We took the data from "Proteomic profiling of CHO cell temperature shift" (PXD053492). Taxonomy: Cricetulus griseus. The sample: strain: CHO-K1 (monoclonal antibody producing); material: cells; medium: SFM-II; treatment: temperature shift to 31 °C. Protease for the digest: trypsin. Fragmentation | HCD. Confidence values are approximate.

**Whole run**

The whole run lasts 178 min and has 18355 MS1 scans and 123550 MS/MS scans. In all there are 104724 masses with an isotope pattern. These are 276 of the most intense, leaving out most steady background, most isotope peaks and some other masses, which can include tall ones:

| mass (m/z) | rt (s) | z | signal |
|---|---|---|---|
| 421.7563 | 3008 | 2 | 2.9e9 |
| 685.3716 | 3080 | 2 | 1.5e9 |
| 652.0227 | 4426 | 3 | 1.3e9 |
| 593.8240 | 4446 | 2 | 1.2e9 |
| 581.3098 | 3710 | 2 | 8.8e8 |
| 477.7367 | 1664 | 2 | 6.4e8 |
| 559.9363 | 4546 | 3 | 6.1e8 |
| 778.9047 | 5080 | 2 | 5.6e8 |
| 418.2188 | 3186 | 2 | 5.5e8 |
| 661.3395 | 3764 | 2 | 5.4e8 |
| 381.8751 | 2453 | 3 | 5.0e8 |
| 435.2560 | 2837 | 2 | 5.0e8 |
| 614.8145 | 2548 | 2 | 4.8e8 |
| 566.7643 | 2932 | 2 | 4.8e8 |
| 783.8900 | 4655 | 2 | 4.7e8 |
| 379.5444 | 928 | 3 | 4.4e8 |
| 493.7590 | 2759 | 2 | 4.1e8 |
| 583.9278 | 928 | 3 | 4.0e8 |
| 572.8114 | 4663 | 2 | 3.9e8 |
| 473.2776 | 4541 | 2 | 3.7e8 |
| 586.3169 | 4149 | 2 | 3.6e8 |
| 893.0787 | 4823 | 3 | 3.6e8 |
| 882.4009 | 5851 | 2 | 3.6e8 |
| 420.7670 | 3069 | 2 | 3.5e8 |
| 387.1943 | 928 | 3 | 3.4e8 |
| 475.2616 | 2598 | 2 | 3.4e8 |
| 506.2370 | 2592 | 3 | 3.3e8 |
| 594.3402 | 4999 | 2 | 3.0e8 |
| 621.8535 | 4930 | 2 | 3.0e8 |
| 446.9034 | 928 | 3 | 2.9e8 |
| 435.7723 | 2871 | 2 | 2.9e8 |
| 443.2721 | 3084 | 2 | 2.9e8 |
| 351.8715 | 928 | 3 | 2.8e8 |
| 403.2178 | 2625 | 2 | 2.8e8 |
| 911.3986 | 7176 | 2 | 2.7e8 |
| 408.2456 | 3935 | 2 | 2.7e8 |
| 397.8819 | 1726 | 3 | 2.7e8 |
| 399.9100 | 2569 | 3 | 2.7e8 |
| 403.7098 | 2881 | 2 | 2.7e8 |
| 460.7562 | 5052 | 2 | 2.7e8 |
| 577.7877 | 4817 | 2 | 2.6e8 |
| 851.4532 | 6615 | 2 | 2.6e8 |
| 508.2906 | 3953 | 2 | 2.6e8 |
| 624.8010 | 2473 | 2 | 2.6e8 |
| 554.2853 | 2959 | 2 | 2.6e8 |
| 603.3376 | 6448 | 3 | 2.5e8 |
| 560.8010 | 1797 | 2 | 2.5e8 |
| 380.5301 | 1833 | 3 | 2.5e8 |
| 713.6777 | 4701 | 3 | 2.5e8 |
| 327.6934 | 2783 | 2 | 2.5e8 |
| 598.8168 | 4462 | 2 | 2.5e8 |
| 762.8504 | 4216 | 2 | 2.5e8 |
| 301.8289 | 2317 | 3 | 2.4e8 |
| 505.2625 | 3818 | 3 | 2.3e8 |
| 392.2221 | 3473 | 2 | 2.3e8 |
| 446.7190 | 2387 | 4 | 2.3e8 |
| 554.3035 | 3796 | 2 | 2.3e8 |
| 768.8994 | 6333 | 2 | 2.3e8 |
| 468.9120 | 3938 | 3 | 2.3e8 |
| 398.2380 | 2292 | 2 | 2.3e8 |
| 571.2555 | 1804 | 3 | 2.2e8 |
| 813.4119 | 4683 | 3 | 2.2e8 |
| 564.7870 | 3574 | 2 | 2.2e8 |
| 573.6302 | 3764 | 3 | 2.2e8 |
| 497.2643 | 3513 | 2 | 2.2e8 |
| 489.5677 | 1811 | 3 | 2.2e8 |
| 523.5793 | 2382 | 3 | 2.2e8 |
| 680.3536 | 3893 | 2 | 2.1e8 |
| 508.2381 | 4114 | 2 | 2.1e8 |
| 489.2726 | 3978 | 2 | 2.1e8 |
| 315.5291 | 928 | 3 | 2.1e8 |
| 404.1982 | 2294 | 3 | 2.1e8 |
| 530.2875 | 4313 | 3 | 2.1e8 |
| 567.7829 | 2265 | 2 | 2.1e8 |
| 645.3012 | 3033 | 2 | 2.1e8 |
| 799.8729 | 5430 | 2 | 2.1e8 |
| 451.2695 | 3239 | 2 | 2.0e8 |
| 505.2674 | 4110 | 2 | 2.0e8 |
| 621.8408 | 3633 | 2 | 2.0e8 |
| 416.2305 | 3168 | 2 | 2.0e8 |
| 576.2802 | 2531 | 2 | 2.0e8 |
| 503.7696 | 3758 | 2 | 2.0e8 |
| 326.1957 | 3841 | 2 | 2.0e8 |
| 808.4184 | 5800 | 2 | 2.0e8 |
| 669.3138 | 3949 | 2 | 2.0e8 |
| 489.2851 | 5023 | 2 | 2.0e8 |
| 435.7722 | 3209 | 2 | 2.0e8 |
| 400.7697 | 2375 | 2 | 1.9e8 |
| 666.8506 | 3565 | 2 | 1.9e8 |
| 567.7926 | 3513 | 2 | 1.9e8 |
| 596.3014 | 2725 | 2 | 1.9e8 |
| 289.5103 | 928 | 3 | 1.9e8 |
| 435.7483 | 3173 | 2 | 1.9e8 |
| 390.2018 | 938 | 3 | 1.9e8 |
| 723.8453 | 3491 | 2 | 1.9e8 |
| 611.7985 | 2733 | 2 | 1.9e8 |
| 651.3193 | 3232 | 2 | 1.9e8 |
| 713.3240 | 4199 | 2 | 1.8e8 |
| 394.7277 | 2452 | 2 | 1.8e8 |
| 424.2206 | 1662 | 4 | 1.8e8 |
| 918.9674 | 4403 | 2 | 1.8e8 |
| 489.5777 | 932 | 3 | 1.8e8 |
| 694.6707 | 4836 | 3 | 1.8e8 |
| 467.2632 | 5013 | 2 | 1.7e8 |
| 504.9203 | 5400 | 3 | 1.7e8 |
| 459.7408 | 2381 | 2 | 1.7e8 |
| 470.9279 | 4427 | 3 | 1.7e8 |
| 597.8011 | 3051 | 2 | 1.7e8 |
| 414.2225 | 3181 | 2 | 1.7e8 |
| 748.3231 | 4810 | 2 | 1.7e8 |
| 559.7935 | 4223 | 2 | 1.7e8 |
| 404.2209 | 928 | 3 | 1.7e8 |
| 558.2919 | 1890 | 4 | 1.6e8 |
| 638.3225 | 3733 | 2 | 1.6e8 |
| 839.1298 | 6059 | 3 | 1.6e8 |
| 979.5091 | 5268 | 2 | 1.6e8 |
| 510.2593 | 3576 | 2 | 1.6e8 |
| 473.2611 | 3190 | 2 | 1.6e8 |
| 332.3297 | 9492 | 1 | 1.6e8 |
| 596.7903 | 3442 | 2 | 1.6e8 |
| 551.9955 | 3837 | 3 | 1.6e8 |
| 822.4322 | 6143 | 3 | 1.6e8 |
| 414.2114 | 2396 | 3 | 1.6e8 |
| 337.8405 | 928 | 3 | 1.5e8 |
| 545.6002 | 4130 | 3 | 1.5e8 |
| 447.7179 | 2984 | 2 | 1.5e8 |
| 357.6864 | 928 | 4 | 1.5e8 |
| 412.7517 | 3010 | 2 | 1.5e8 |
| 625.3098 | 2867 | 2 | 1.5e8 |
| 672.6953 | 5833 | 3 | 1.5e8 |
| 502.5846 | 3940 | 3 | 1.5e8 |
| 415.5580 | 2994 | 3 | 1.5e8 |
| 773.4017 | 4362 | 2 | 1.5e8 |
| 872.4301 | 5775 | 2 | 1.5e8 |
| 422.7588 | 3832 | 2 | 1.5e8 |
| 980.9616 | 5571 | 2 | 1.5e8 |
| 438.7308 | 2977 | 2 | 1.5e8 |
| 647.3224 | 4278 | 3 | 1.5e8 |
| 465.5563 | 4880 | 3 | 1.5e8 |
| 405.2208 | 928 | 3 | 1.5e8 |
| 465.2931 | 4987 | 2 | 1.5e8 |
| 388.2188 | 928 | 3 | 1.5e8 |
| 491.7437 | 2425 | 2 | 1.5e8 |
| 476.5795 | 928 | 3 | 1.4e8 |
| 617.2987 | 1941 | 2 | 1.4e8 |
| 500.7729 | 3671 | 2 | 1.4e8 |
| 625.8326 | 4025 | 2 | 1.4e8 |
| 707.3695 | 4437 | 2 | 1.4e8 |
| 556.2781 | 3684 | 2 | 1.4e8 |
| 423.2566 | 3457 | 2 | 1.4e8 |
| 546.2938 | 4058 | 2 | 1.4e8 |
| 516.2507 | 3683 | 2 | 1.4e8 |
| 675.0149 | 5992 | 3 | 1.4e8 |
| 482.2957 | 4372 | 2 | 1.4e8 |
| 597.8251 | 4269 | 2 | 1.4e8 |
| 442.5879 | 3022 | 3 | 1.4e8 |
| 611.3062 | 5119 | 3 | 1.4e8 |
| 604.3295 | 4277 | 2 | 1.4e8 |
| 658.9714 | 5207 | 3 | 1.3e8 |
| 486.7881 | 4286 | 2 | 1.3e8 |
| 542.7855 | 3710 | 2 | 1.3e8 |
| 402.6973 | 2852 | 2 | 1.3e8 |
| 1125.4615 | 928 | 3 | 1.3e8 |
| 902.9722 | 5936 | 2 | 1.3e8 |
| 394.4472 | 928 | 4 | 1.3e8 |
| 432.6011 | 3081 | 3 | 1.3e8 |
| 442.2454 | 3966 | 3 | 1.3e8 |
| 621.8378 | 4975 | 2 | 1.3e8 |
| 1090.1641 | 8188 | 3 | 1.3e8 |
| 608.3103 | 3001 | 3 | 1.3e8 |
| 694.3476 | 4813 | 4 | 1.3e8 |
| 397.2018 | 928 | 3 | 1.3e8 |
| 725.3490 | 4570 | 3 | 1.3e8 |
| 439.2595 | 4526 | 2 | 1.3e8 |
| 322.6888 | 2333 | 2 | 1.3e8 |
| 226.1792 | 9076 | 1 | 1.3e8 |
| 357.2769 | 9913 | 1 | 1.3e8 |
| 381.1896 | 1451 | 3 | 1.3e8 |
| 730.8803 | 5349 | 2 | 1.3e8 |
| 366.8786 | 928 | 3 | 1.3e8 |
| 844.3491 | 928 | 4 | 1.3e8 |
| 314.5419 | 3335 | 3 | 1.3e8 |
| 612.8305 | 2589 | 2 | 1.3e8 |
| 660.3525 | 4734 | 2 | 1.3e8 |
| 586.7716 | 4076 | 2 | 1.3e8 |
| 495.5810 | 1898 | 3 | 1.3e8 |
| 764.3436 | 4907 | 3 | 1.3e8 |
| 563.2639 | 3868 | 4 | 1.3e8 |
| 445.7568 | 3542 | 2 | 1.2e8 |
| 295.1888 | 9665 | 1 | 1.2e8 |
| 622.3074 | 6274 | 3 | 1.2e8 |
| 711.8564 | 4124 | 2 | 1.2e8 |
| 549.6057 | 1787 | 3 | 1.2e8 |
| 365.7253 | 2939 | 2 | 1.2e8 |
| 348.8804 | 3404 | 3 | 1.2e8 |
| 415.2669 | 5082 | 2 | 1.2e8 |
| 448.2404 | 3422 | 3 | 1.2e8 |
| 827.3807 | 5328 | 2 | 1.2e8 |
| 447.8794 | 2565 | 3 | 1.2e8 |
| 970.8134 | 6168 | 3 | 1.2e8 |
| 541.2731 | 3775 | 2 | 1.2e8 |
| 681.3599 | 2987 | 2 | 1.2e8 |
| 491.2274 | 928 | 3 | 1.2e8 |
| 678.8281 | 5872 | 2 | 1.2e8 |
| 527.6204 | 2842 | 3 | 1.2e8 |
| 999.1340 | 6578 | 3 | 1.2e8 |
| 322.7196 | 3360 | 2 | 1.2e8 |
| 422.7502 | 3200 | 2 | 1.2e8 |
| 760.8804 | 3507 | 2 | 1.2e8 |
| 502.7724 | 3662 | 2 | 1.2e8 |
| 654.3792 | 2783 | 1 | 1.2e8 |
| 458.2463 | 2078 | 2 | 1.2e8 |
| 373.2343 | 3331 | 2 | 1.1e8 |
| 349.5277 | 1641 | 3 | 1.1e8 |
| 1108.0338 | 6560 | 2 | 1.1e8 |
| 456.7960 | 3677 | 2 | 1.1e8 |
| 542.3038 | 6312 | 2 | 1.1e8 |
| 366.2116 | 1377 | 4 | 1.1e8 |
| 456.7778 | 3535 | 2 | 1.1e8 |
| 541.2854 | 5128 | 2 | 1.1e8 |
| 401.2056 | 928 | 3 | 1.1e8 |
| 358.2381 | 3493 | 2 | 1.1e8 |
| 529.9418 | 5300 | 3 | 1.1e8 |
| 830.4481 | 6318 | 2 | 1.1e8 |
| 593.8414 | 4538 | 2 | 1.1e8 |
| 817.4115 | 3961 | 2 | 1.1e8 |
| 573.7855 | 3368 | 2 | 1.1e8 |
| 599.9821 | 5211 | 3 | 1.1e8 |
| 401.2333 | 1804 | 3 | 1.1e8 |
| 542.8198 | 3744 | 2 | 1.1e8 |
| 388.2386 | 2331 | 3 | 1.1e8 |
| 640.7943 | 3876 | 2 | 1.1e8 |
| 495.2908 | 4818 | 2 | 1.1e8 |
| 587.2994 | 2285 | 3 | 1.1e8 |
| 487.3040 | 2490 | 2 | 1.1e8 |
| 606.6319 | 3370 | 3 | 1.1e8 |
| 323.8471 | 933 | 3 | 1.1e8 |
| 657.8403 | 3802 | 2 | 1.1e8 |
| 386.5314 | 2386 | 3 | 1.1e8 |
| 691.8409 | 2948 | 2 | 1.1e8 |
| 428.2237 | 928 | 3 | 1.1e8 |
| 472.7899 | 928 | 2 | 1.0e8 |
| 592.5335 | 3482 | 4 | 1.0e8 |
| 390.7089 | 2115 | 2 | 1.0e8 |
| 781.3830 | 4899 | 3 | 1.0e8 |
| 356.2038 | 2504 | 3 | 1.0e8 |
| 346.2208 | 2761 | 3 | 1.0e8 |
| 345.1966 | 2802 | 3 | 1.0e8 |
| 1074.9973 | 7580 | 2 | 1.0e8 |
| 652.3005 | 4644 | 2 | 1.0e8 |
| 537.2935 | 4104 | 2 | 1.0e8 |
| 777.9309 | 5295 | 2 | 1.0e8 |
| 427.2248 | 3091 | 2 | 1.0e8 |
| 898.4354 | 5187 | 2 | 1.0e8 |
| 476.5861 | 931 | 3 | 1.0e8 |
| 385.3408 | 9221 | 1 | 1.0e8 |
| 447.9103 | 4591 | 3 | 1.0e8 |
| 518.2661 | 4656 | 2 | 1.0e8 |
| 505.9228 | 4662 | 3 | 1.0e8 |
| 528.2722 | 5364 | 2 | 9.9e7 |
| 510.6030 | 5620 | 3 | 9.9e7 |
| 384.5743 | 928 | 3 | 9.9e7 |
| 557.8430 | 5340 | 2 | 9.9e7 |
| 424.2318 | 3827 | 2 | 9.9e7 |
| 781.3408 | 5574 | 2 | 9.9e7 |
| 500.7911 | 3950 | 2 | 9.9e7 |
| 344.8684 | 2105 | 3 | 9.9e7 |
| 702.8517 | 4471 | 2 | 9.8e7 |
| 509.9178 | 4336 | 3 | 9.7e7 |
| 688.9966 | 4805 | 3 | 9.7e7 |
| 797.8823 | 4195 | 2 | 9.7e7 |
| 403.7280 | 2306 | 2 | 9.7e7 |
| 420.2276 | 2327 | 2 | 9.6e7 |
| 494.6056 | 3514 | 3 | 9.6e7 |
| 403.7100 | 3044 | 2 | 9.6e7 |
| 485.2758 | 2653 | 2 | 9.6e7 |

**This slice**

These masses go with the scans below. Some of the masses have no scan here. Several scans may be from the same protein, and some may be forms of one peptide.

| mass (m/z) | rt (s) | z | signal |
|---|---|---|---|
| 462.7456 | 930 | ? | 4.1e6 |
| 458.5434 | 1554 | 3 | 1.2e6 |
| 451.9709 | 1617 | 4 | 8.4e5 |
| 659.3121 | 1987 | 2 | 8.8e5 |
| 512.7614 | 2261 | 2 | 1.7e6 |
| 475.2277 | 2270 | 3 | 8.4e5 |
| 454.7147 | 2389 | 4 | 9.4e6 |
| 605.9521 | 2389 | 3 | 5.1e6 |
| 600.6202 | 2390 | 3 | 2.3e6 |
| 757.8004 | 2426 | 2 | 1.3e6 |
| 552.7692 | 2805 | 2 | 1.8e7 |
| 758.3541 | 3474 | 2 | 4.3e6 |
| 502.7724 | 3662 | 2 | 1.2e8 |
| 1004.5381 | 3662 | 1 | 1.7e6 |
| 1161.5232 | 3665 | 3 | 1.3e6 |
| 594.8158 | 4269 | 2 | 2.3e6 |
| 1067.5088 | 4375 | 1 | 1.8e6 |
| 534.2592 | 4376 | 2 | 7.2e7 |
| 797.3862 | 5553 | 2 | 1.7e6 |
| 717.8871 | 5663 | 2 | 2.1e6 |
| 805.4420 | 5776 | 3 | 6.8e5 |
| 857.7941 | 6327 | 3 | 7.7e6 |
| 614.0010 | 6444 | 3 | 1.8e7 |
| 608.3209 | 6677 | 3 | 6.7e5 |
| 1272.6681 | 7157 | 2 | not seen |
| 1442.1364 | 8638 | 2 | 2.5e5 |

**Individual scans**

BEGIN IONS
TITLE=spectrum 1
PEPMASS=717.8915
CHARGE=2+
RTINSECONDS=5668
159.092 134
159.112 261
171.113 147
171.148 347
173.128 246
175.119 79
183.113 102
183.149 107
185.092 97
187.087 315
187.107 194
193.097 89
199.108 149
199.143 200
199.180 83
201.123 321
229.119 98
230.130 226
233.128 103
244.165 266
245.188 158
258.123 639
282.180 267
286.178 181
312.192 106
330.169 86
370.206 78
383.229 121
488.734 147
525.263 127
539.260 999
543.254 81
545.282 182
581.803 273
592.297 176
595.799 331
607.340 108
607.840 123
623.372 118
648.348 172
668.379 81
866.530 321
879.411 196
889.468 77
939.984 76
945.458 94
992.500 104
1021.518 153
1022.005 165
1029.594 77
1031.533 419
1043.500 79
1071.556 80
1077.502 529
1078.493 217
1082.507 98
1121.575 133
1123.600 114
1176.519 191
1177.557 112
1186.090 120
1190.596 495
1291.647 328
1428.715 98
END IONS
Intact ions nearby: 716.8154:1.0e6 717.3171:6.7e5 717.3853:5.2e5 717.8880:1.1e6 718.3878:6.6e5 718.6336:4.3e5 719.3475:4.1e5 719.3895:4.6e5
Rank 1: TPIAAGHPSMNLLL [70%]
Source protein: Isocitrate dehydrogenase [NAD] subunit, mitochondrial (Idh3a, A0A8C2M7Q8), if the peptide is right
Assigned peaks: 171.113 -> a2 | 199.108 -> b2 | 245.188 -> y2 | 282.180 -> PIA internal | 312.192 -> b3 | 383.229 -> b4 | 539.260 -> b11^2+ | 595.799 -> b12^2+ | 648.348 -> b7 | 945.458 -> b10-18 | 1077.502 -> b11 | 1123.600 -> y11 | 1190.596 -> b12

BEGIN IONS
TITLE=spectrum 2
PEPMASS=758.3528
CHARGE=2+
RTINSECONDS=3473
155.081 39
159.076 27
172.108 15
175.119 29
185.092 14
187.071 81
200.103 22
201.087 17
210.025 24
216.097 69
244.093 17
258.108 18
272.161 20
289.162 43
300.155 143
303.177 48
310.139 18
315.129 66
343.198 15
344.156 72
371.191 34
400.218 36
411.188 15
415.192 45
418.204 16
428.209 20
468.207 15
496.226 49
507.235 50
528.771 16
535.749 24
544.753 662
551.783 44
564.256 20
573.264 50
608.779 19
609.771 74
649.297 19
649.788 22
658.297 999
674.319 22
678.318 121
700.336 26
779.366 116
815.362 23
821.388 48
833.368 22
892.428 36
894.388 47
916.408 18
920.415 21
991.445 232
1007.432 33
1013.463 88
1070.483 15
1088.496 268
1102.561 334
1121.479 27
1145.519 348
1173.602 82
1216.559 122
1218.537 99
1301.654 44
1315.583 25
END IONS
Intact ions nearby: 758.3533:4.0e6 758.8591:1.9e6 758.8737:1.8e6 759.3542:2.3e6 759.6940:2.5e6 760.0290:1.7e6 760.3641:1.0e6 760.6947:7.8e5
Rank 1: GEIAGPPDTPYEGGR [99%]
Source protein: Ubiquitin-conjugating enzyme E2 K (Ube2k, G3IBF7)
Assigned peaks: 155.081 -> GP internal | 159.076 -> a2 | 175.119 -> y1 | 187.071 -> b2 | 244.093 -> EGG internal | 272.161 -> a3 | 289.162 -> y3 | 300.155 -> b3 | 310.139 -> PPD internal | 343.198 -> a4 | 371.191 -> b4 | 400.218 -> a5 | 411.188 -> PPDT internal | 418.204 -> y4 | 428.209 -> b5 | 496.226 -> y9^2+ | 535.749 -> y10-18^2+ | 544.753 -> y10^2+ | 564.256 -> y11-18^2+ | 573.264 -> y11^2+ | 608.779 -> y12^2+ | 678.318 -> y6 | 779.366 -> y7 | 894.388 -> y8 | 991.445 -> y9 | 1070.483 -> y10-18 | 1088.496 -> y10 | 1145.519 -> y11 | 1216.559 -> y12
Probable second peptide in the scan: LSPPNSSSSSFSYR (2+, m/z 758.36): 920.415 -> y8 | 1121.479 -> y10 | 1218.537 -> y11 | 1315.583 -> y12

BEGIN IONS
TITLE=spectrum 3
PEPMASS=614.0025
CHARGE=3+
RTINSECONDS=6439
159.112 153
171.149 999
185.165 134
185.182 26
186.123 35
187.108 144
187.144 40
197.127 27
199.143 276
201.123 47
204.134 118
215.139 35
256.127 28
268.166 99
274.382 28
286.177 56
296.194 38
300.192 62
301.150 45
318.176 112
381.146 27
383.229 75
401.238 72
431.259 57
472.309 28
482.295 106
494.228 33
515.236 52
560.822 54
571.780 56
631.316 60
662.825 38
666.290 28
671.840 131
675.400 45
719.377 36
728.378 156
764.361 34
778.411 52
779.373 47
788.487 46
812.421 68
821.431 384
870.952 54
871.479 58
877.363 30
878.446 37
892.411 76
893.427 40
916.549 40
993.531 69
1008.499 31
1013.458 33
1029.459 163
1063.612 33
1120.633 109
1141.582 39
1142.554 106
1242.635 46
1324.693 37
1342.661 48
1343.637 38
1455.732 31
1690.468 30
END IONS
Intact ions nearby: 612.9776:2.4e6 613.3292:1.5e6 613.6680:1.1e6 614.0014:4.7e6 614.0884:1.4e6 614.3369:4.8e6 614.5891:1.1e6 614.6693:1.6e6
Rank 1: VVSVLPIKHQDWM[+15.9949]SGK [35%]
Source protein: Ig-like domain-containing protein (A0A8C2MFY8), if the peptide is right
Assigned peaks: 171.149 -> a2 | 186.123 -> y2-18 | 187.108 -> y2-17 | 199.143 -> b2 | 204.134 -> y2 | 268.166 -> b3-18 | 286.177 -> b3 | 300.192 -> SVL internal | 662.825 -> y11-18^2+ | 671.840 -> y11^2+ | 719.377 -> y12-18^2+ | 728.378 -> y12^2+ | 812.421 -> y14-18^2+ | 821.431 -> y14^2+ | 870.952 -> y15^2+ | 1342.661 -> y11 | 1455.732 -> y12

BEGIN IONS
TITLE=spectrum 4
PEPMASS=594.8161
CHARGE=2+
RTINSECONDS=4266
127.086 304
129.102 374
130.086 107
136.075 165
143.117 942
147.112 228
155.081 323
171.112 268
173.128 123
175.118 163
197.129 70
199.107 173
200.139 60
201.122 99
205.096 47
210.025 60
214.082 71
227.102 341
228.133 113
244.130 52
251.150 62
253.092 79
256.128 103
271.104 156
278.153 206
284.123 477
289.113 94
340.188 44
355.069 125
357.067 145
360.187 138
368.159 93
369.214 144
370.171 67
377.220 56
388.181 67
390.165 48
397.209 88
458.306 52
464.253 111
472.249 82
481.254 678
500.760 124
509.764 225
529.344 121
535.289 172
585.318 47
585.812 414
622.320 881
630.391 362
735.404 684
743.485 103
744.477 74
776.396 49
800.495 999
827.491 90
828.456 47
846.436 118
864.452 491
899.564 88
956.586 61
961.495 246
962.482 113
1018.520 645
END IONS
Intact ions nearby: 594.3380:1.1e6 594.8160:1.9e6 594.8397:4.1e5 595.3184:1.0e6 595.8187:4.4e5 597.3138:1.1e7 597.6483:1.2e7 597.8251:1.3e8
Rank 1: GIGPEISASVMK [99%]
Source protein: Isocitrate dehydrogenase [NAD] subunit, mitochondrial (Idh3a, A0A8C2M7Q8)
Assigned peaks: 127.086 -> GP-28 internal | 129.102 -> y1-18 | 130.086 -> y1-17 | 143.117 -> a2 | 147.112 -> y1 | 155.081 -> GP internal | 171.112 -> b2 | 173.128 -> IS-28 internal | 199.107 -> PE-28 internal | 200.139 -> a3 | 201.122 -> IS internal | 227.102 -> PE internal | 228.133 -> b3 | 278.153 -> y2 | 284.123 -> GPE internal | 340.188 -> PEI internal | 377.220 -> y3 | 397.209 -> IGPE internal | 464.253 -> y4 | 472.249 -> y9-18^2+ | 481.254 -> y9^2+ | 500.760 -> y10-18^2+ | 509.764 -> y10^2+ | 535.289 -> y5 | 585.812 -> parent-18^2+ | 622.320 -> y6 | 735.404 -> y7 | 846.436 -> y8-18 | 864.452 -> y8 | 961.495 -> y9 | 1018.520 -> y10

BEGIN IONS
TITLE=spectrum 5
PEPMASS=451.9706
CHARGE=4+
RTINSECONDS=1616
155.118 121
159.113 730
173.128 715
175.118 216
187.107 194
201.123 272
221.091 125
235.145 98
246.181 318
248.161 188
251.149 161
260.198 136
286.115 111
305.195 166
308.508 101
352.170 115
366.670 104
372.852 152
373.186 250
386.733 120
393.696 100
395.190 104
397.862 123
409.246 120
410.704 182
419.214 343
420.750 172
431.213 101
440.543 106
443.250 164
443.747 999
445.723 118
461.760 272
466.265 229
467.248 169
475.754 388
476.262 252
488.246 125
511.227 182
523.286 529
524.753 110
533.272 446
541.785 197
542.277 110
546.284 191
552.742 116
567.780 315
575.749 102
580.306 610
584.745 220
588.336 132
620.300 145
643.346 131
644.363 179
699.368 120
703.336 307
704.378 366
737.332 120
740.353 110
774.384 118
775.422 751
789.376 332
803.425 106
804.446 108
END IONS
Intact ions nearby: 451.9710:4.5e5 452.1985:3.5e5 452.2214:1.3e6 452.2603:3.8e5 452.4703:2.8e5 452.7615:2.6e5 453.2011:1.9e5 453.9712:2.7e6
Rank 1: TVKHEQNIDC[+57.0215]GGGYVK [99%]
Source protein: Calreticulin (CALR, Q8K3H7)
Assigned peaks: 173.128 -> a2 | 201.123 -> b2 | 246.181 -> y2 | 409.246 -> y3 | 410.704 -> b7-17^2+ | 419.214 -> b7^2+ | 466.265 -> y4 | 467.248 -> b8-17^2+ | 475.754 -> b8^2+ | 523.286 -> y5 | 524.753 -> b9-17^2+ | 533.272 -> b9^2+ | 580.306 -> y6 | 740.353 -> y7

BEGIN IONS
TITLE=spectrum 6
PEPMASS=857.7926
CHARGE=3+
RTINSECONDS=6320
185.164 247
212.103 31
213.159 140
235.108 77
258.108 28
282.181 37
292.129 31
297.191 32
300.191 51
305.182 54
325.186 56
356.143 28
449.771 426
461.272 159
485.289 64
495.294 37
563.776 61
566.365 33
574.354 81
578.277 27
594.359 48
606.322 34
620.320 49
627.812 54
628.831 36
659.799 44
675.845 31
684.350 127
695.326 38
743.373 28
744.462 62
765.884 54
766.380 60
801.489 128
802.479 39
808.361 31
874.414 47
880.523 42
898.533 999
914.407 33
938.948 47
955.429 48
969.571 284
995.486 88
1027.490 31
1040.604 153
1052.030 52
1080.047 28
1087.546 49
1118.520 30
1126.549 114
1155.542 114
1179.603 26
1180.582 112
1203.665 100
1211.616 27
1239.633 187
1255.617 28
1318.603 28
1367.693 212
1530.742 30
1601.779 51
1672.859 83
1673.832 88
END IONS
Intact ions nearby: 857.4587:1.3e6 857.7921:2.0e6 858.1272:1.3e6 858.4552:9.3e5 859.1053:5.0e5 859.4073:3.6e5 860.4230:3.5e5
Rank 1: unidentified

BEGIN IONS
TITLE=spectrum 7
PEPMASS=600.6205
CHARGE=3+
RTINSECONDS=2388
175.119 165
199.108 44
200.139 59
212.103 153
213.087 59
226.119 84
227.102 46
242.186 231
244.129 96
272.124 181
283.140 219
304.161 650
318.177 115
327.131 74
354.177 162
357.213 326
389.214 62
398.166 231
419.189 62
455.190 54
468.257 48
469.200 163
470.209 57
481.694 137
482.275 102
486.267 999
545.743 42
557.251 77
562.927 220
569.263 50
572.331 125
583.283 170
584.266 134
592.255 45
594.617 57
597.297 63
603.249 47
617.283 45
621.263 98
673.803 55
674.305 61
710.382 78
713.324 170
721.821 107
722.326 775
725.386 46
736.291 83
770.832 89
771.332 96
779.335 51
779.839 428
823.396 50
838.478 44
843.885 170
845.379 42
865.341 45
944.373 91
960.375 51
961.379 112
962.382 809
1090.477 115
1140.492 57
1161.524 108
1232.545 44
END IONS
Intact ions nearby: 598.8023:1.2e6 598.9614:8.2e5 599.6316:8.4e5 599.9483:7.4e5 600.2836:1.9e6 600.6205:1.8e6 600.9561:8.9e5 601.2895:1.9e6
Rank 1: IKDPNAAKPEDW[+15.9949]DER [90%]
Source protein: a variant or close relative of Calreticulin (CALR, Q8K3H7)
Assigned peaks: 175.119 -> y1 | 199.108 -> PE-28 internal | 200.139 -> AK internal | 212.103 -> PN internal | 213.087 -> DP internal | 227.102 -> PE internal | 242.186 -> b2 | 244.129 -> KD internal | 283.140 -> PNA internal | 304.161 -> y2 | 327.131 -> DPN internal | 354.177 -> PNAA internal | 357.213 -> b3 | 398.166 -> DPNA internal | 419.189 -> y3 | 481.694 -> y7^2+ | 545.743 -> y8^2+ | 562.927 -> y14^3+ | 594.617 -> parent-18^3+ | 603.249 -> y4-18 | 621.263 -> y4 | 673.803 -> y11^2+ | 674.305 -> y11^2+ isotope | 710.382 -> b7 | 713.324 -> y12-18^2+ | 722.326 -> y12^2+ | 736.291 -> y5 | 770.832 -> y13-18^2+ | 771.332 -> y13-17^2+ | 779.839 -> y13^2+ | 838.478 -> b8 | 843.885 -> y14^2+ | 865.341 -> y6 | 944.373 -> y7-18 | 962.382 -> y7 | 1090.477 -> y8 | 1161.524 -> y9 | 1232.545 -> y10

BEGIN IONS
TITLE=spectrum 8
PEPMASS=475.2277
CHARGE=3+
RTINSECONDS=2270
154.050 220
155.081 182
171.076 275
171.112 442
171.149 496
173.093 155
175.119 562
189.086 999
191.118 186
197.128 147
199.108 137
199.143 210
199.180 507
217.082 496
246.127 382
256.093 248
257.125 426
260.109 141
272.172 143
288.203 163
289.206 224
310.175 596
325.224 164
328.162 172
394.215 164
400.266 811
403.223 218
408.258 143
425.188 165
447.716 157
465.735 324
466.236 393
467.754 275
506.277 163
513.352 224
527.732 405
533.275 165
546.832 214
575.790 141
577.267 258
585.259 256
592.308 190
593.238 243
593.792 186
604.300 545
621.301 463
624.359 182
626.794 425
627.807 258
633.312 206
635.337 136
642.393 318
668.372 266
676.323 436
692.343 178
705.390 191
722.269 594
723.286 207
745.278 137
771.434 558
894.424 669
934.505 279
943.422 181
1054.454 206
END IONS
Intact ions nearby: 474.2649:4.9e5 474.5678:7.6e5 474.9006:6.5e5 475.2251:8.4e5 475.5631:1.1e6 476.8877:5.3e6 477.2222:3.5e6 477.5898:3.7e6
Rank 1: SEGSEYEEIPKR [98%]
Source protein: Protein PRRC2A isoform X2 (Prrc2a, A0A9J7F0M1)
Assigned peaks: 175.119 -> y1 | 189.086 -> a2 | 217.082 -> b2 | 256.093 -> b3-18 | 400.266 -> y3 | 467.754 -> y7^2+ | 513.352 -> y4 | 575.790 -> y9^2+ | 604.300 -> y10^2+ | 642.393 -> y5 | 771.434 -> y6 | 934.505 -> y7

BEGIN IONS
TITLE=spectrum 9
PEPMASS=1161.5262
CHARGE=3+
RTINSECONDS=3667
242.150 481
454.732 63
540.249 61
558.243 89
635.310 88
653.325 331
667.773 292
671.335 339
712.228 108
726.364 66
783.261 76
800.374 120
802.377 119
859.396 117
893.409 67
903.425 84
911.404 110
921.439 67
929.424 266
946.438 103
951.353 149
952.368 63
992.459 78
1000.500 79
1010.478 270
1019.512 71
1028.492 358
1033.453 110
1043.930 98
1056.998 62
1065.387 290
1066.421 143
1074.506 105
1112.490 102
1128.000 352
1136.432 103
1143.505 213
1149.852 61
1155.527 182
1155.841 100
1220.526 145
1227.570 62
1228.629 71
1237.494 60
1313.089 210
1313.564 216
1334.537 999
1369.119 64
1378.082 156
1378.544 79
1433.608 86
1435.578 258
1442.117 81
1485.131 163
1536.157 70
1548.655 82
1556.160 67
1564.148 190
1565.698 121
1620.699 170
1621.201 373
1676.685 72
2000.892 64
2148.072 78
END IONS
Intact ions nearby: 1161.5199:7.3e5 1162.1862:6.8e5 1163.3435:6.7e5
Rank 1: LQLGTSQEGQGQPASHGEQLTPTAGGPAAGC[+57.0215]C[+57.0215]C[+57.0215]R with an M+1 precursor [98%]
Source protein: calcium/calmodulin-dependent protein kinase (Camk1, G3GX92)
Assigned peaks: 242.150 -> b2 | 667.773 -> y13^2+ | 712.228 -> y5 | 783.261 -> y6 | 903.425 -> b18^2+ | 951.353 -> y8 | 1043.930 -> y20^2+ | 1065.387 -> y10 | 1074.506 -> b21^2+ | 1128.000 -> y22^2+ | 1136.432 -> y11 | 1155.527 -> parent-17^3+ | 1220.526 -> y24^2+ | 1227.570 -> b12 | 1237.494 -> y12 | 1313.089 -> y26^2+ | 1334.537 -> y13 | 1435.578 -> y14 | 1485.131 -> y29^2+ | 1548.655 -> y15 | 1564.148 -> y31^2+ | 1565.698 -> b32-17^2+ | 1620.699 -> y32^2+ | 1621.201 -> y32^2+ isotope | 2148.072 -> b21

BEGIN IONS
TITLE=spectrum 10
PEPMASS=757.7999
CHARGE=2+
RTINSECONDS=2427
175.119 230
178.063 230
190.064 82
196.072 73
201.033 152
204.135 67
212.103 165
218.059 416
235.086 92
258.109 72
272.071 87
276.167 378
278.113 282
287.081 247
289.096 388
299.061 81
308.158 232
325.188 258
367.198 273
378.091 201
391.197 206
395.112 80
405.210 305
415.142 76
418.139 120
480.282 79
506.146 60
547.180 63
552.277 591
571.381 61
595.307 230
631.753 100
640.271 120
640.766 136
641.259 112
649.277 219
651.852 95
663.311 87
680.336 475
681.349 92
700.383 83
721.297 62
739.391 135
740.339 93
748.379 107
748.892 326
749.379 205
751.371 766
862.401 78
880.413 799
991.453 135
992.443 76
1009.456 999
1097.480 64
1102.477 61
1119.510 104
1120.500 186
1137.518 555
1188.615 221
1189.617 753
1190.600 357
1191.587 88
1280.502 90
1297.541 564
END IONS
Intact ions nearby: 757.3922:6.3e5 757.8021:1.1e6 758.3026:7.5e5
Rank 1: GC[+57.0215]C[+57.0215]QEEAQFETR [99%]
Source protein: Selenoprotein F (Selenof, A0A9J7HWN9)
Assigned peaks: 175.119 -> y1 | 190.064 -> a2 | 218.059 -> b2 | 258.109 -> QE internal | 276.167 -> y2 | 289.096 -> C[+57.0215]Q internal | 378.091 -> b3 | 405.210 -> y3 | 418.139 -> C[+57.0215]QE internal | 506.146 -> b4 | 547.180 -> C[+57.0215]QEE internal | 552.277 -> y4 | 640.271 -> y10-18^2+ | 640.766 -> y10-17^2+ | 649.277 -> y10^2+ | 663.311 -> y5-17 | 680.336 -> y5 | 751.371 -> y6 | 862.401 -> y7-18 | 880.413 -> y7 | 991.453 -> y8-18 | 1009.456 -> y8 | 1119.510 -> y9-18 | 1137.518 -> y9 | 1297.541 -> y10

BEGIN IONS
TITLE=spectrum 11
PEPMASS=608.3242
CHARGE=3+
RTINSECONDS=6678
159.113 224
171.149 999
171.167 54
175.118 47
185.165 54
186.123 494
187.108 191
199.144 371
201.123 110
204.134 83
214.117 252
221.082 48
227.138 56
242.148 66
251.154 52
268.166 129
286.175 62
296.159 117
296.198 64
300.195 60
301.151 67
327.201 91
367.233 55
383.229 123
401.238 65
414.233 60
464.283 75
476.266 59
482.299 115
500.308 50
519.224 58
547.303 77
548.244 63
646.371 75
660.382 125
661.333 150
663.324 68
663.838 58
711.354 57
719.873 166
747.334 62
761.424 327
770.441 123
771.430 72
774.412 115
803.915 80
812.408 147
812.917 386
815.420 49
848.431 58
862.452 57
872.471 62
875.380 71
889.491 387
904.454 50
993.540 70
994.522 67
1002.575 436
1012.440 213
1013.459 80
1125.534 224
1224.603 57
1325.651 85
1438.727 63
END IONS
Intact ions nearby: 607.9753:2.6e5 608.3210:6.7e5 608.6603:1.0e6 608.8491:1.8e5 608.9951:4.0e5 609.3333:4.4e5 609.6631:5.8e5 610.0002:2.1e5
Rank 1: no confident match

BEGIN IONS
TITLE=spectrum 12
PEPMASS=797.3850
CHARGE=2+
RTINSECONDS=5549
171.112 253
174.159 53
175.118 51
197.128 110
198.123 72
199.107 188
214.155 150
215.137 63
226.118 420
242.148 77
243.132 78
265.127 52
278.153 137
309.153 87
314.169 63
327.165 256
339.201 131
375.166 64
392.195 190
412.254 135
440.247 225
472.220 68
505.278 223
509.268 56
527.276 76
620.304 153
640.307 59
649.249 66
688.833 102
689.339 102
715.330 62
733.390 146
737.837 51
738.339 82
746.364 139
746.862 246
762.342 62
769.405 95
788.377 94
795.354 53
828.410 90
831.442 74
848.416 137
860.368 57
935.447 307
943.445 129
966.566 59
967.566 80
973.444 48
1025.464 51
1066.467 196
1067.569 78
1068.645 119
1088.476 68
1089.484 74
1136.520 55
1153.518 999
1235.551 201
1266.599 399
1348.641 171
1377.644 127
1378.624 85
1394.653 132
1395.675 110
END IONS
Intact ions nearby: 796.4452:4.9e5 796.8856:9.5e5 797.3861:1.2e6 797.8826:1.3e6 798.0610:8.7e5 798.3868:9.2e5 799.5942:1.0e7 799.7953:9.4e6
Rank 1: not identified

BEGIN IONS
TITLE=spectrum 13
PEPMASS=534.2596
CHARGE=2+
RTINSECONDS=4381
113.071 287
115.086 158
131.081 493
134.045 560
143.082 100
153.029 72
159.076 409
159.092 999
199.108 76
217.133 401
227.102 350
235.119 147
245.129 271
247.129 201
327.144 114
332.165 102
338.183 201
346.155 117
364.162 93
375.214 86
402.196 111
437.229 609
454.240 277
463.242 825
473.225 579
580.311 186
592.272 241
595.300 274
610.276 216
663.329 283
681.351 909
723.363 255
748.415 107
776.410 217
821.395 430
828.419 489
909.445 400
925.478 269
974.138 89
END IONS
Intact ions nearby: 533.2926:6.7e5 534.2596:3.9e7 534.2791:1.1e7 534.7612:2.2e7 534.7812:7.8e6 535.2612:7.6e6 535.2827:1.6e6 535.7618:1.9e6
Rank 1: GTWIHPEID [99%]
Source protein: Calreticulin (CALR, Q8K3H7)
Assigned peaks: 131.081 -> a2 | 134.045 -> y1 | 159.076 -> b2 | 159.092 -> imm W | 199.108 -> PE-28 internal | 227.102 -> PE internal | 235.119 -> HP internal | 247.129 -> y2 | 327.144 -> b3-18 | 364.162 -> HPE internal | 402.196 -> b7-18^2+ | 437.229 -> WIH internal | 473.225 -> y4 | 592.272 -> y5-18 | 595.300 -> b5 | 610.276 -> y5 | 723.363 -> y6 | 821.395 -> b7 | 909.445 -> y7

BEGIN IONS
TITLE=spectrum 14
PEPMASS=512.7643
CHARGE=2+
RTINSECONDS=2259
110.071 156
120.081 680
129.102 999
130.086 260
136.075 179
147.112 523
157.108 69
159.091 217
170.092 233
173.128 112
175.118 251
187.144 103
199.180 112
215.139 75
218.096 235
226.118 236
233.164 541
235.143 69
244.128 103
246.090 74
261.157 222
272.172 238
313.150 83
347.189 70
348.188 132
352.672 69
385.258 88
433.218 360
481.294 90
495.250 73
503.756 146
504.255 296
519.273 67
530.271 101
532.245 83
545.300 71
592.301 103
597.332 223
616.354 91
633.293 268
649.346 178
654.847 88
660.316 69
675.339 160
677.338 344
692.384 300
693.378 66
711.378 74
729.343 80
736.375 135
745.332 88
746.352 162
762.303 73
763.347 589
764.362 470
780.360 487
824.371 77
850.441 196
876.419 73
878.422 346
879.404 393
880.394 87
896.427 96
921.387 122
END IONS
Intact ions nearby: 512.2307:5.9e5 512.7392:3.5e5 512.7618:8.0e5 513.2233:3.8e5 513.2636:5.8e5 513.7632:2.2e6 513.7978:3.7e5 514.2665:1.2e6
Rank 1: RFEPFSNK [99%]
Source protein: Calreticulin (CALR, Q8K3H7)
Assigned peaks: 120.081 -> imm F | 129.102 -> y1-18 | 130.086 -> y1-17 | 147.112 -> y1 | 244.128 -> y2-17 | 261.157 -> y2 | 348.188 -> y3 | 352.672 -> y6-17^2+ | 433.218 -> b3 | 495.250 -> y4 | 503.756 -> parent-18^2+ | 504.255 -> parent-17^2+ | 530.271 -> b4 | 592.301 -> y5 | 649.346 -> a5 | 660.316 -> b5-17 | 677.338 -> b5 | 736.375 -> a6 | 746.352 -> b6-18 | 764.362 -> b6 | 878.422 -> b7

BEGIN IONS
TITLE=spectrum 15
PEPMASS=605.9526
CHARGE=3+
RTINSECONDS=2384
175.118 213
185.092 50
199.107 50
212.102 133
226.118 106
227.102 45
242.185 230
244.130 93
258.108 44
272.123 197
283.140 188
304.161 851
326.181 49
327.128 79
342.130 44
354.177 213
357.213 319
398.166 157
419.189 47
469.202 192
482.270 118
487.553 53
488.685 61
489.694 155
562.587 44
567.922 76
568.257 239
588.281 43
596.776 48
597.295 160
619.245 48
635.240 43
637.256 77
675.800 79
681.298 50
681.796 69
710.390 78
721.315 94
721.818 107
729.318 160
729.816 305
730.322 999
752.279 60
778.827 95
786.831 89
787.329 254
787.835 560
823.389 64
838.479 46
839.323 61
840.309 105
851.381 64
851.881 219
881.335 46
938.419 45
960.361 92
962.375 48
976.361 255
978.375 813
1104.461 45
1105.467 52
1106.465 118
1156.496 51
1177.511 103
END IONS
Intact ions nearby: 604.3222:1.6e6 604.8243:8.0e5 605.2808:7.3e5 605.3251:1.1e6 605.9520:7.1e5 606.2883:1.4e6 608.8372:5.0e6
Against scan 7, the neutral mass is about 16.00 Da heavier. Shared peaks include that scan's b2, b3, b7, b8, y1, y2 and y3. Moved by the same mass, divided by the ion's charge: that scan's y4 to 637.256, y5 to 752.279, y6 to 881.335, y7 to 978.375, y7^2+ to 489.694.
Rank 1: IKDPNAAKPEDW[+31.9898]DER [90%]
Source protein: a variant or close relative of Calreticulin (CALR, Q8K3H7)
Assigned peaks: 175.118 -> y1 | 199.107 -> PE-28 internal | 212.102 -> PN internal | 227.102 -> PE internal | 242.185 -> b2 | 244.130 -> KD internal | 283.140 -> PNA internal | 304.161 -> y2 | 327.128 -> DPN internal | 342.130 -> PED internal | 354.177 -> PNAA internal | 357.213 -> b3 | 398.166 -> DPNA internal | 419.189 -> y3 | 482.270 -> PNAAK internal | 489.694 -> y7^2+ | 568.257 -> y14^3+ | 619.245 -> y4-18 | 637.256 -> y4 | 681.796 -> y11^2+ | 710.390 -> b7 | 721.315 -> y12-18^2+ | 721.818 -> y12-17^2+ | 730.322 -> y12^2+ | 752.279 -> y5 | 778.827 -> y13-18^2+ | 787.835 -> y13^2+ | 838.479 -> b8 | 851.881 -> y14^2+ | 881.335 -> y6 | 960.361 -> y7-18 | 978.375 -> y7 | 1106.465 -> y8 | 1177.511 -> y9

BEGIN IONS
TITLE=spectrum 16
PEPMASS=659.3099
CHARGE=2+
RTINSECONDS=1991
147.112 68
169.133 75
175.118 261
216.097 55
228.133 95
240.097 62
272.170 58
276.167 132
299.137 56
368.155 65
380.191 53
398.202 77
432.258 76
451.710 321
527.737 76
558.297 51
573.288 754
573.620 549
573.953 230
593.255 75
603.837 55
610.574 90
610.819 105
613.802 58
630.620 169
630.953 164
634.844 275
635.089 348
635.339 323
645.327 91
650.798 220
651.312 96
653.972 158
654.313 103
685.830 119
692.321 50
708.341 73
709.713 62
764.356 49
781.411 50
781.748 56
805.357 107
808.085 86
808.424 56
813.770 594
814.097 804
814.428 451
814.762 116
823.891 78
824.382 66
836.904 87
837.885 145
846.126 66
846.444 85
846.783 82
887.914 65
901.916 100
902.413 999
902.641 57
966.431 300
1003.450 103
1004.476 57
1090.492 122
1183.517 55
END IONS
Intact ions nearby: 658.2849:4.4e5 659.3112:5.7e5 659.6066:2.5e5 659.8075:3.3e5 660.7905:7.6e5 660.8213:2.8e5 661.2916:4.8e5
Rank 1: AGVSTPC[+57.0215]SGAASPR [99%]
Source protein: SLAIN motif family, member 2 (Slain2, A0A8C2QDY7)
Assigned peaks: 175.118 -> y1 | 216.097 -> SGA internal | 228.133 -> b3 | 272.170 -> y2 | 398.202 -> b5-18 | 451.710 -> y9^2+ | 558.297 -> y6 | 645.327 -> y7 | 650.798 -> parent-17^2+ | 805.357 -> y8 | 902.413 -> y9 | 1003.450 -> y10 | 1090.492 -> y11

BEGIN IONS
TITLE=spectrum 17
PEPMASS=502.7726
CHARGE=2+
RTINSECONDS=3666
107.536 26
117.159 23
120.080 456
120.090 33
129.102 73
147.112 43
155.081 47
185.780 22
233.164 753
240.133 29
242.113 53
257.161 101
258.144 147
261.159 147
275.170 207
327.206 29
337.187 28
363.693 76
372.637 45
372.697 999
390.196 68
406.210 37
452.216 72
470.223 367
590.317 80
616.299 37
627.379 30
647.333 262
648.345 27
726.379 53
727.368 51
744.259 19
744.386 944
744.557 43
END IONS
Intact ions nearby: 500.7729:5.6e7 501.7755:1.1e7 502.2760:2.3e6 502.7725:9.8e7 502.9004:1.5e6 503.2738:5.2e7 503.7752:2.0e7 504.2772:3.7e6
Rank 1: LFPGSLDQK [99%]
Source protein: Calreticulin (CALR, Q8K3H7)
Assigned peaks: 120.080 -> imm F | 129.102 -> y1-18 | 147.112 -> y1 | 155.081 -> PG internal | 233.164 -> a2 | 242.113 -> PGS internal | 257.161 -> y2-18 | 258.144 -> y2-17 | 261.159 -> b2 | 275.170 -> y2 | 363.693 -> y7-18^2+ | 372.697 -> y7^2+ | 390.196 -> y3 | 470.223 -> PGSLD internal | 590.317 -> y5 | 647.333 -> y6 | 726.379 -> y7-18 | 744.386 -> y7

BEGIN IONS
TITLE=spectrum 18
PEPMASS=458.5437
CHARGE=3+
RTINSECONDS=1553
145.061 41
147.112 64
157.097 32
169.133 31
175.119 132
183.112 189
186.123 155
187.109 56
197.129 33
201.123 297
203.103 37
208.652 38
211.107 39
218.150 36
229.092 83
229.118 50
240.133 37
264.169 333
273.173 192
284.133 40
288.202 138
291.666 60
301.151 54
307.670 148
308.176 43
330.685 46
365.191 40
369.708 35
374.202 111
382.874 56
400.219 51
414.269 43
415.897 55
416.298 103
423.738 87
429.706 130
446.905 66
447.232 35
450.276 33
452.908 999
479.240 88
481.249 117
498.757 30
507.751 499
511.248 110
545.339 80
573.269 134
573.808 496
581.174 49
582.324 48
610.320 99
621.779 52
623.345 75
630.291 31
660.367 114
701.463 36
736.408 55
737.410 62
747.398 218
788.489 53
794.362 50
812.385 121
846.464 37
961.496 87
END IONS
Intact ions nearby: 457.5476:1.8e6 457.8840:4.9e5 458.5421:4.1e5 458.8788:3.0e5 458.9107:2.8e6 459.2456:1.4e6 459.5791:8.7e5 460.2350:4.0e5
Rank 1: GGNMGVEDGERPR [99%]
Source protein: Protein PRRC2A isoform X2 (Prrc2a, A0A9J7F0M1)
Assigned peaks: 175.119 -> y1 | 229.092 -> b3 | 307.670 -> y5^2+ | 429.706 -> y7^2+ | 479.240 -> y8^2+ | 507.751 -> y9^2+ | 573.269 -> y10^2+ | 621.779 -> y11-17^2+ | 630.291 -> y11^2+
Probable second peptide in the scan: EVGKDVSDEKLR (3+, m/z 458.91): 229.118 -> b2 | 288.202 -> y2 | 416.298 -> y3 | 545.339 -> y4 | 660.367 -> y5 | 747.398 -> y6 | 846.464 -> y7 | 961.496 -> y8

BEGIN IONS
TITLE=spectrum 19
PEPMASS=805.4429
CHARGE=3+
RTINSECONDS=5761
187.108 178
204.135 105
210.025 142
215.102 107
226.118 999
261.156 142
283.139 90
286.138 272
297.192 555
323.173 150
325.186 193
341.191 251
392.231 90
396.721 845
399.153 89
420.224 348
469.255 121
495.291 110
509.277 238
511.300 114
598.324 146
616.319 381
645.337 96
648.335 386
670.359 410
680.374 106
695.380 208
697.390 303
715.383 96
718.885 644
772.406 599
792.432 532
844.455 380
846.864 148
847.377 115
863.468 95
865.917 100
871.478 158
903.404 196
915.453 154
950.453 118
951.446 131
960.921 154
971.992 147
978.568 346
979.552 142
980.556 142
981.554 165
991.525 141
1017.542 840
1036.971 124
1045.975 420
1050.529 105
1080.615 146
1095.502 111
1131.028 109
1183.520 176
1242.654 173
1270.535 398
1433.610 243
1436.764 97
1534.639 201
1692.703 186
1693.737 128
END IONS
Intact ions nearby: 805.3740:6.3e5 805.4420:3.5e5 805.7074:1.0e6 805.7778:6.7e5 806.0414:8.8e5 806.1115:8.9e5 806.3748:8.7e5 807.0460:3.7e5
Rank 1: EGVLAQVPLAPPPQPGAPPSPAPAR [90%]
Source protein: Protein PRRC2A isoform X2 (Prrc2a, A0A9J7F0M1)
Assigned peaks: 226.118 -> PGA internal | 283.139 -> QPG internal | 286.138 -> b3 | 323.173 -> PPQ internal | 325.186 -> QVP internal | 396.721 -> y8^2+ | 420.224 -> PPPQ internal | 509.277 -> y11^2+ | 511.300 -> y5 | 598.324 -> b6 | 670.359 -> y14^2+ | 680.374 -> b7-17 | 695.380 -> y7 | 697.390 -> b7 | 718.885 -> y15^2+ | 792.432 -> y8 | 863.468 -> y9 | 978.568 -> b10 | 1017.542 -> y11 | 1242.654 -> y13 | 1436.764 -> y15

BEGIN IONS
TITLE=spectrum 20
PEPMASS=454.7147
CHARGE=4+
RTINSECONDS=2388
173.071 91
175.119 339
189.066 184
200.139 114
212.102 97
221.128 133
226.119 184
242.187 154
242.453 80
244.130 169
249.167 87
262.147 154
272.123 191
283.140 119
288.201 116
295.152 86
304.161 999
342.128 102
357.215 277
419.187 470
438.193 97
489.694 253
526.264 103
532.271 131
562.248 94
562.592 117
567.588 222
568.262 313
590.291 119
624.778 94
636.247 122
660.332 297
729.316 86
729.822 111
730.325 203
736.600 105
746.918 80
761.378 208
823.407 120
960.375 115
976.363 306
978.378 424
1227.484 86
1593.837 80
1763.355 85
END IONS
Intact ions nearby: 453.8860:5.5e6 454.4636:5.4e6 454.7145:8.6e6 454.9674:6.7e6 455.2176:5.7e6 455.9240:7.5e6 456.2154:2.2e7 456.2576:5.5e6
The same neutral mass as scan 15, at another charge and at about the same time. Recurring here: that scan's b3, y1, y2, y3, y7, y7^2+, y12^2+ and y14^3+.
Rank 1: IKDPNAAKPEDW[+31.9898]DER [85%]
Source protein: a variant or close relative of Calreticulin (CALR, Q8K3H7)
Assigned peaks: 175.119 -> y1 | 200.139 -> AK internal | 212.102 -> PN internal | 242.187 -> b2 | 244.130 -> KD internal | 283.140 -> PNA internal | 304.161 -> y2 | 342.128 -> PED internal | 357.215 -> b3 | 419.187 -> y3 | 489.694 -> y7^2+ | 568.262 -> y14^3+ | 624.778 -> y10^2+ | 730.325 -> y12^2+ | 960.375 -> y7-18 | 978.378 -> y7

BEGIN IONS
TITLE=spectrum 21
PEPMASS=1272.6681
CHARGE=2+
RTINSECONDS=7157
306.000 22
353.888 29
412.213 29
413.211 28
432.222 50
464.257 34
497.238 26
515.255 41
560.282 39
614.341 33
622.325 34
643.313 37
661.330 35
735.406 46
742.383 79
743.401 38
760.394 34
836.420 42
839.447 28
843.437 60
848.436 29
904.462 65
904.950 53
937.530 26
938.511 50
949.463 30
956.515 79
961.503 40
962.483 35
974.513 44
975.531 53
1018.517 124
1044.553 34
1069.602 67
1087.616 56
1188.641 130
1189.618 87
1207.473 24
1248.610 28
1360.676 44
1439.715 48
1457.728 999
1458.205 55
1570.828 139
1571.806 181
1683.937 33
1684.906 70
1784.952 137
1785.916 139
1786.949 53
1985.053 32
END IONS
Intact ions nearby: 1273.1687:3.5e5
Compared with scan 4, this peptide measures about 1355.70 Da heavier. Shared peaks include scan 4's y4, y6, y7, y9 and y10.
Rank 1: FAGGVQTVTLIPGDGIGPEISASVMK [99%]
Source protein: Isocitrate dehydrogenase [NAD] subunit, mitochondrial (Idh3a, A0A8C2M7Q8)
Assigned peaks: 432.222 -> b5 | 464.257 -> y4 | 497.238 -> PGDGIG internal | 560.282 -> b6 | 622.325 -> y6 | 643.313 -> b7-18 | 661.330 -> b7 | 735.406 -> y7 | 742.383 -> b8-18 | 760.394 -> b8 | 843.437 -> b9-18 | 956.515 -> b10-18 | 961.503 -> y9 | 974.513 -> b10 | 1018.517 -> y10 | 1069.602 -> b11-18 | 1087.616 -> b11 | 1188.641 -> y12 | 1360.676 -> y14 | 1439.715 -> y15-18 | 1457.728 -> y15 | 1570.828 -> y16 | 1784.952 -> y18 | 1985.053 -> y20

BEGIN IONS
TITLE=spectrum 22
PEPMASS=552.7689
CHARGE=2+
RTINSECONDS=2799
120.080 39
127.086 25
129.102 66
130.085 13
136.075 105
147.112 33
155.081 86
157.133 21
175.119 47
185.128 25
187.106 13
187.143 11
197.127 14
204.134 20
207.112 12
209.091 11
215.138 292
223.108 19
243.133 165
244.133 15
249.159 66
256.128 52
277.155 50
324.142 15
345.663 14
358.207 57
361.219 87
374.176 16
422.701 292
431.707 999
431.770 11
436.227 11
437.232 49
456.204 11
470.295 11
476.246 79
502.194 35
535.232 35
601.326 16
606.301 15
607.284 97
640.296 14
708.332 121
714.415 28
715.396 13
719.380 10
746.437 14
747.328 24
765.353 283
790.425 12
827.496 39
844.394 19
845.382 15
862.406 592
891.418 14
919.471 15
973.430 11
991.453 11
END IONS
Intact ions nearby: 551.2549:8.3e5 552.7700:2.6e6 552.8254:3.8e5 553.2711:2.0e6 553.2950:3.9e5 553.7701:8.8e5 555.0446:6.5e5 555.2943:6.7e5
Rank 1: NLM[+15.9949]EKDPNK [50%]
Source protein: a variant or close relative of calcium/calmodulin-dependent protein kinase (Camk1, G3GX92), if the peptide is right
Assigned peaks: 129.102 -> y1-18 | 130.085 -> y1-17 | 147.112 -> y1 | 244.133 -> y2-17 | 358.207 -> y3 | 374.176 -> b6^2+ | 422.701 -> b7^2+ | 456.204 -> y4-17 | 601.326 -> y5 | 747.328 -> b6 | 844.394 -> b7

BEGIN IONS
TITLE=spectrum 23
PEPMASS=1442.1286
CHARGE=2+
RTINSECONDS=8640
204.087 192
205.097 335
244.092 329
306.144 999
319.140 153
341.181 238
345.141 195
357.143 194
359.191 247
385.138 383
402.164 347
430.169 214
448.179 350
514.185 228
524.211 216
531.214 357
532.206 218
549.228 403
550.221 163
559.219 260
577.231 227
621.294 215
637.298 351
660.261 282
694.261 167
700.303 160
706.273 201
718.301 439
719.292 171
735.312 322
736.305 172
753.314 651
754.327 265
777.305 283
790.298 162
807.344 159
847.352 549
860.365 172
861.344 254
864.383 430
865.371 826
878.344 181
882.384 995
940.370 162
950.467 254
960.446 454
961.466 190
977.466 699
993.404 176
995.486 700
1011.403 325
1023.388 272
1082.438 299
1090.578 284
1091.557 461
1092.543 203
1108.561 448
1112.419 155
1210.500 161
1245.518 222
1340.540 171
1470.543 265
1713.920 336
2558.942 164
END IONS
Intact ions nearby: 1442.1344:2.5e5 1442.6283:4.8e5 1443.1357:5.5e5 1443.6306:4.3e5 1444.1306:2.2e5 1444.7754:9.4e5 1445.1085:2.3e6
Rank 1: SGTIFDNFLITNDEAYAEEFGNETW [98%]
Source protein: Calreticulin (CALR, Q8K3H7)
Assigned peaks: 205.097 -> y1 | 244.092 -> NE internal | 306.144 -> y2 | 319.140 -> FGN internal | 341.181 -> b4-18 | 345.141 -> NET internal | 359.191 -> b4 | 448.179 -> EFGN internal | 524.211 -> FDNF internal | 531.214 -> y4-18 | 532.206 -> y4-17 | 549.228 -> y4 | 621.294 -> b6 | 718.301 -> b7-17 | 735.312 -> y6-18 | 753.314 -> y6 | 864.383 -> b8-18 | 865.371 -> b8-17 | 882.384 -> b8 | 977.466 -> b9-18 | 993.404 -> y8-18 | 995.486 -> b9 | 1011.403 -> y8 | 1082.438 -> y9 | 1108.561 -> b10 | 1245.518 -> y10

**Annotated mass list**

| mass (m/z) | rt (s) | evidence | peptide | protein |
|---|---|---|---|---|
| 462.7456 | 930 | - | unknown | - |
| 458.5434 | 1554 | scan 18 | GGNMGVEDGERPR | Prrc2a |
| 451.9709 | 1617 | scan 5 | TVKHEQNIDC[+57.0215]GGGYVK | CALR |
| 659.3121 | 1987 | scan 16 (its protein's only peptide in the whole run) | AGVSTPC[+57.0215]SGAASPR | Slain2 (rests on one peptide) |
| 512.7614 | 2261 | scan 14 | RFEPFSNK | CALR |
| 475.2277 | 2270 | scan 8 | SEGSEYEEIPKR | Prrc2a |
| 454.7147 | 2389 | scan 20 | IKDPNAAKPEDW[+31.9898]DER | a variant or close relative of CALR |
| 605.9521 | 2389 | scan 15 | IKDPNAAKPEDW[+31.9898]DER | a variant or close relative of CALR |
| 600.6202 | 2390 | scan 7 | IKDPNAAKPEDW[+15.9949]DER | a variant or close relative of CALR |
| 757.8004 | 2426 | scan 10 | GC[+57.0215]C[+57.0215]QEEAQFETR | Selenof |
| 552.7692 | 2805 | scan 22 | NLM[+15.9949]EKDPNK (uncertain) | a variant or close relative of Camk1, if the peptide is right |
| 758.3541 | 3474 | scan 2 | GEIAGPPDTPYEGGR | Ube2k |
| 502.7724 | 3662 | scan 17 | LFPGSLDQK | CALR |
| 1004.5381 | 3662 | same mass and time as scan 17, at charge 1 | LFPGSLDQK | CALR |
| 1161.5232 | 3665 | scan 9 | LQLGTSQEGQGQPASHGEQLTPTAGGPAAGC[+57.0215]C[+57.0215]C[+57.0215]R with an M+1 precursor | Camk1 |
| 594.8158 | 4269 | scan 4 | GIGPEISASVMK | Idh3a |
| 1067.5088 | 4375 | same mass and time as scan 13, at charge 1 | GTWIHPEID | CALR |
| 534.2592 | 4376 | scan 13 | GTWIHPEID | CALR |
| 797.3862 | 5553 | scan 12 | unknown | - |
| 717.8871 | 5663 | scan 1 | TPIAAGHPSMNLLL (uncertain) | Idh3a, if the peptide is right |
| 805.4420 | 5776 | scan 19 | EGVLAQVPLAPPPQPGAPPSPAPAR | Prrc2a |
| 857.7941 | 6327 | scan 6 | unknown | - |
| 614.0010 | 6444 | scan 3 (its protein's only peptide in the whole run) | VVSVLPIKHQDWM[+15.9949]SGK (only a guess) | Ig-like domain-containing protein (A0A8C2MFY8), if the peptide is right (rests on one peptide) |
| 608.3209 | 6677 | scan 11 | unknown | - |
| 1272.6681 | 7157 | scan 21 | FAGGVQTVTLIPGDGIGPEISASVMK | Idh3a |
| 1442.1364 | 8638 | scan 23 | SGTIFDNFLITNDEAYAEEFGNETW | CALR |

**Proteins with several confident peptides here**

- Scans 4 and 21: 2 peptides of Isocitrate dehydrogenase [NAD] subunit, mitochondrial (Idh3a, A0A8C2M7Q8). These scans cover residues 43-68 of its 382 residues. Scan 1 may belong here too.
- Scans 5, 7, 13, 14, 15, 17, 20 and 23: 6 peptides of Calreticulin (CALR, Q8K3H7) or of its close relatives.
- Scans 8, 18 and 19: 3 peptides of Protein PRRC2A isoform X2 (Prrc2a, A0A9J7F0M1). These scans cover residues 1092-1103, 1132-1156 and 1229-1241 of its 2174 residues.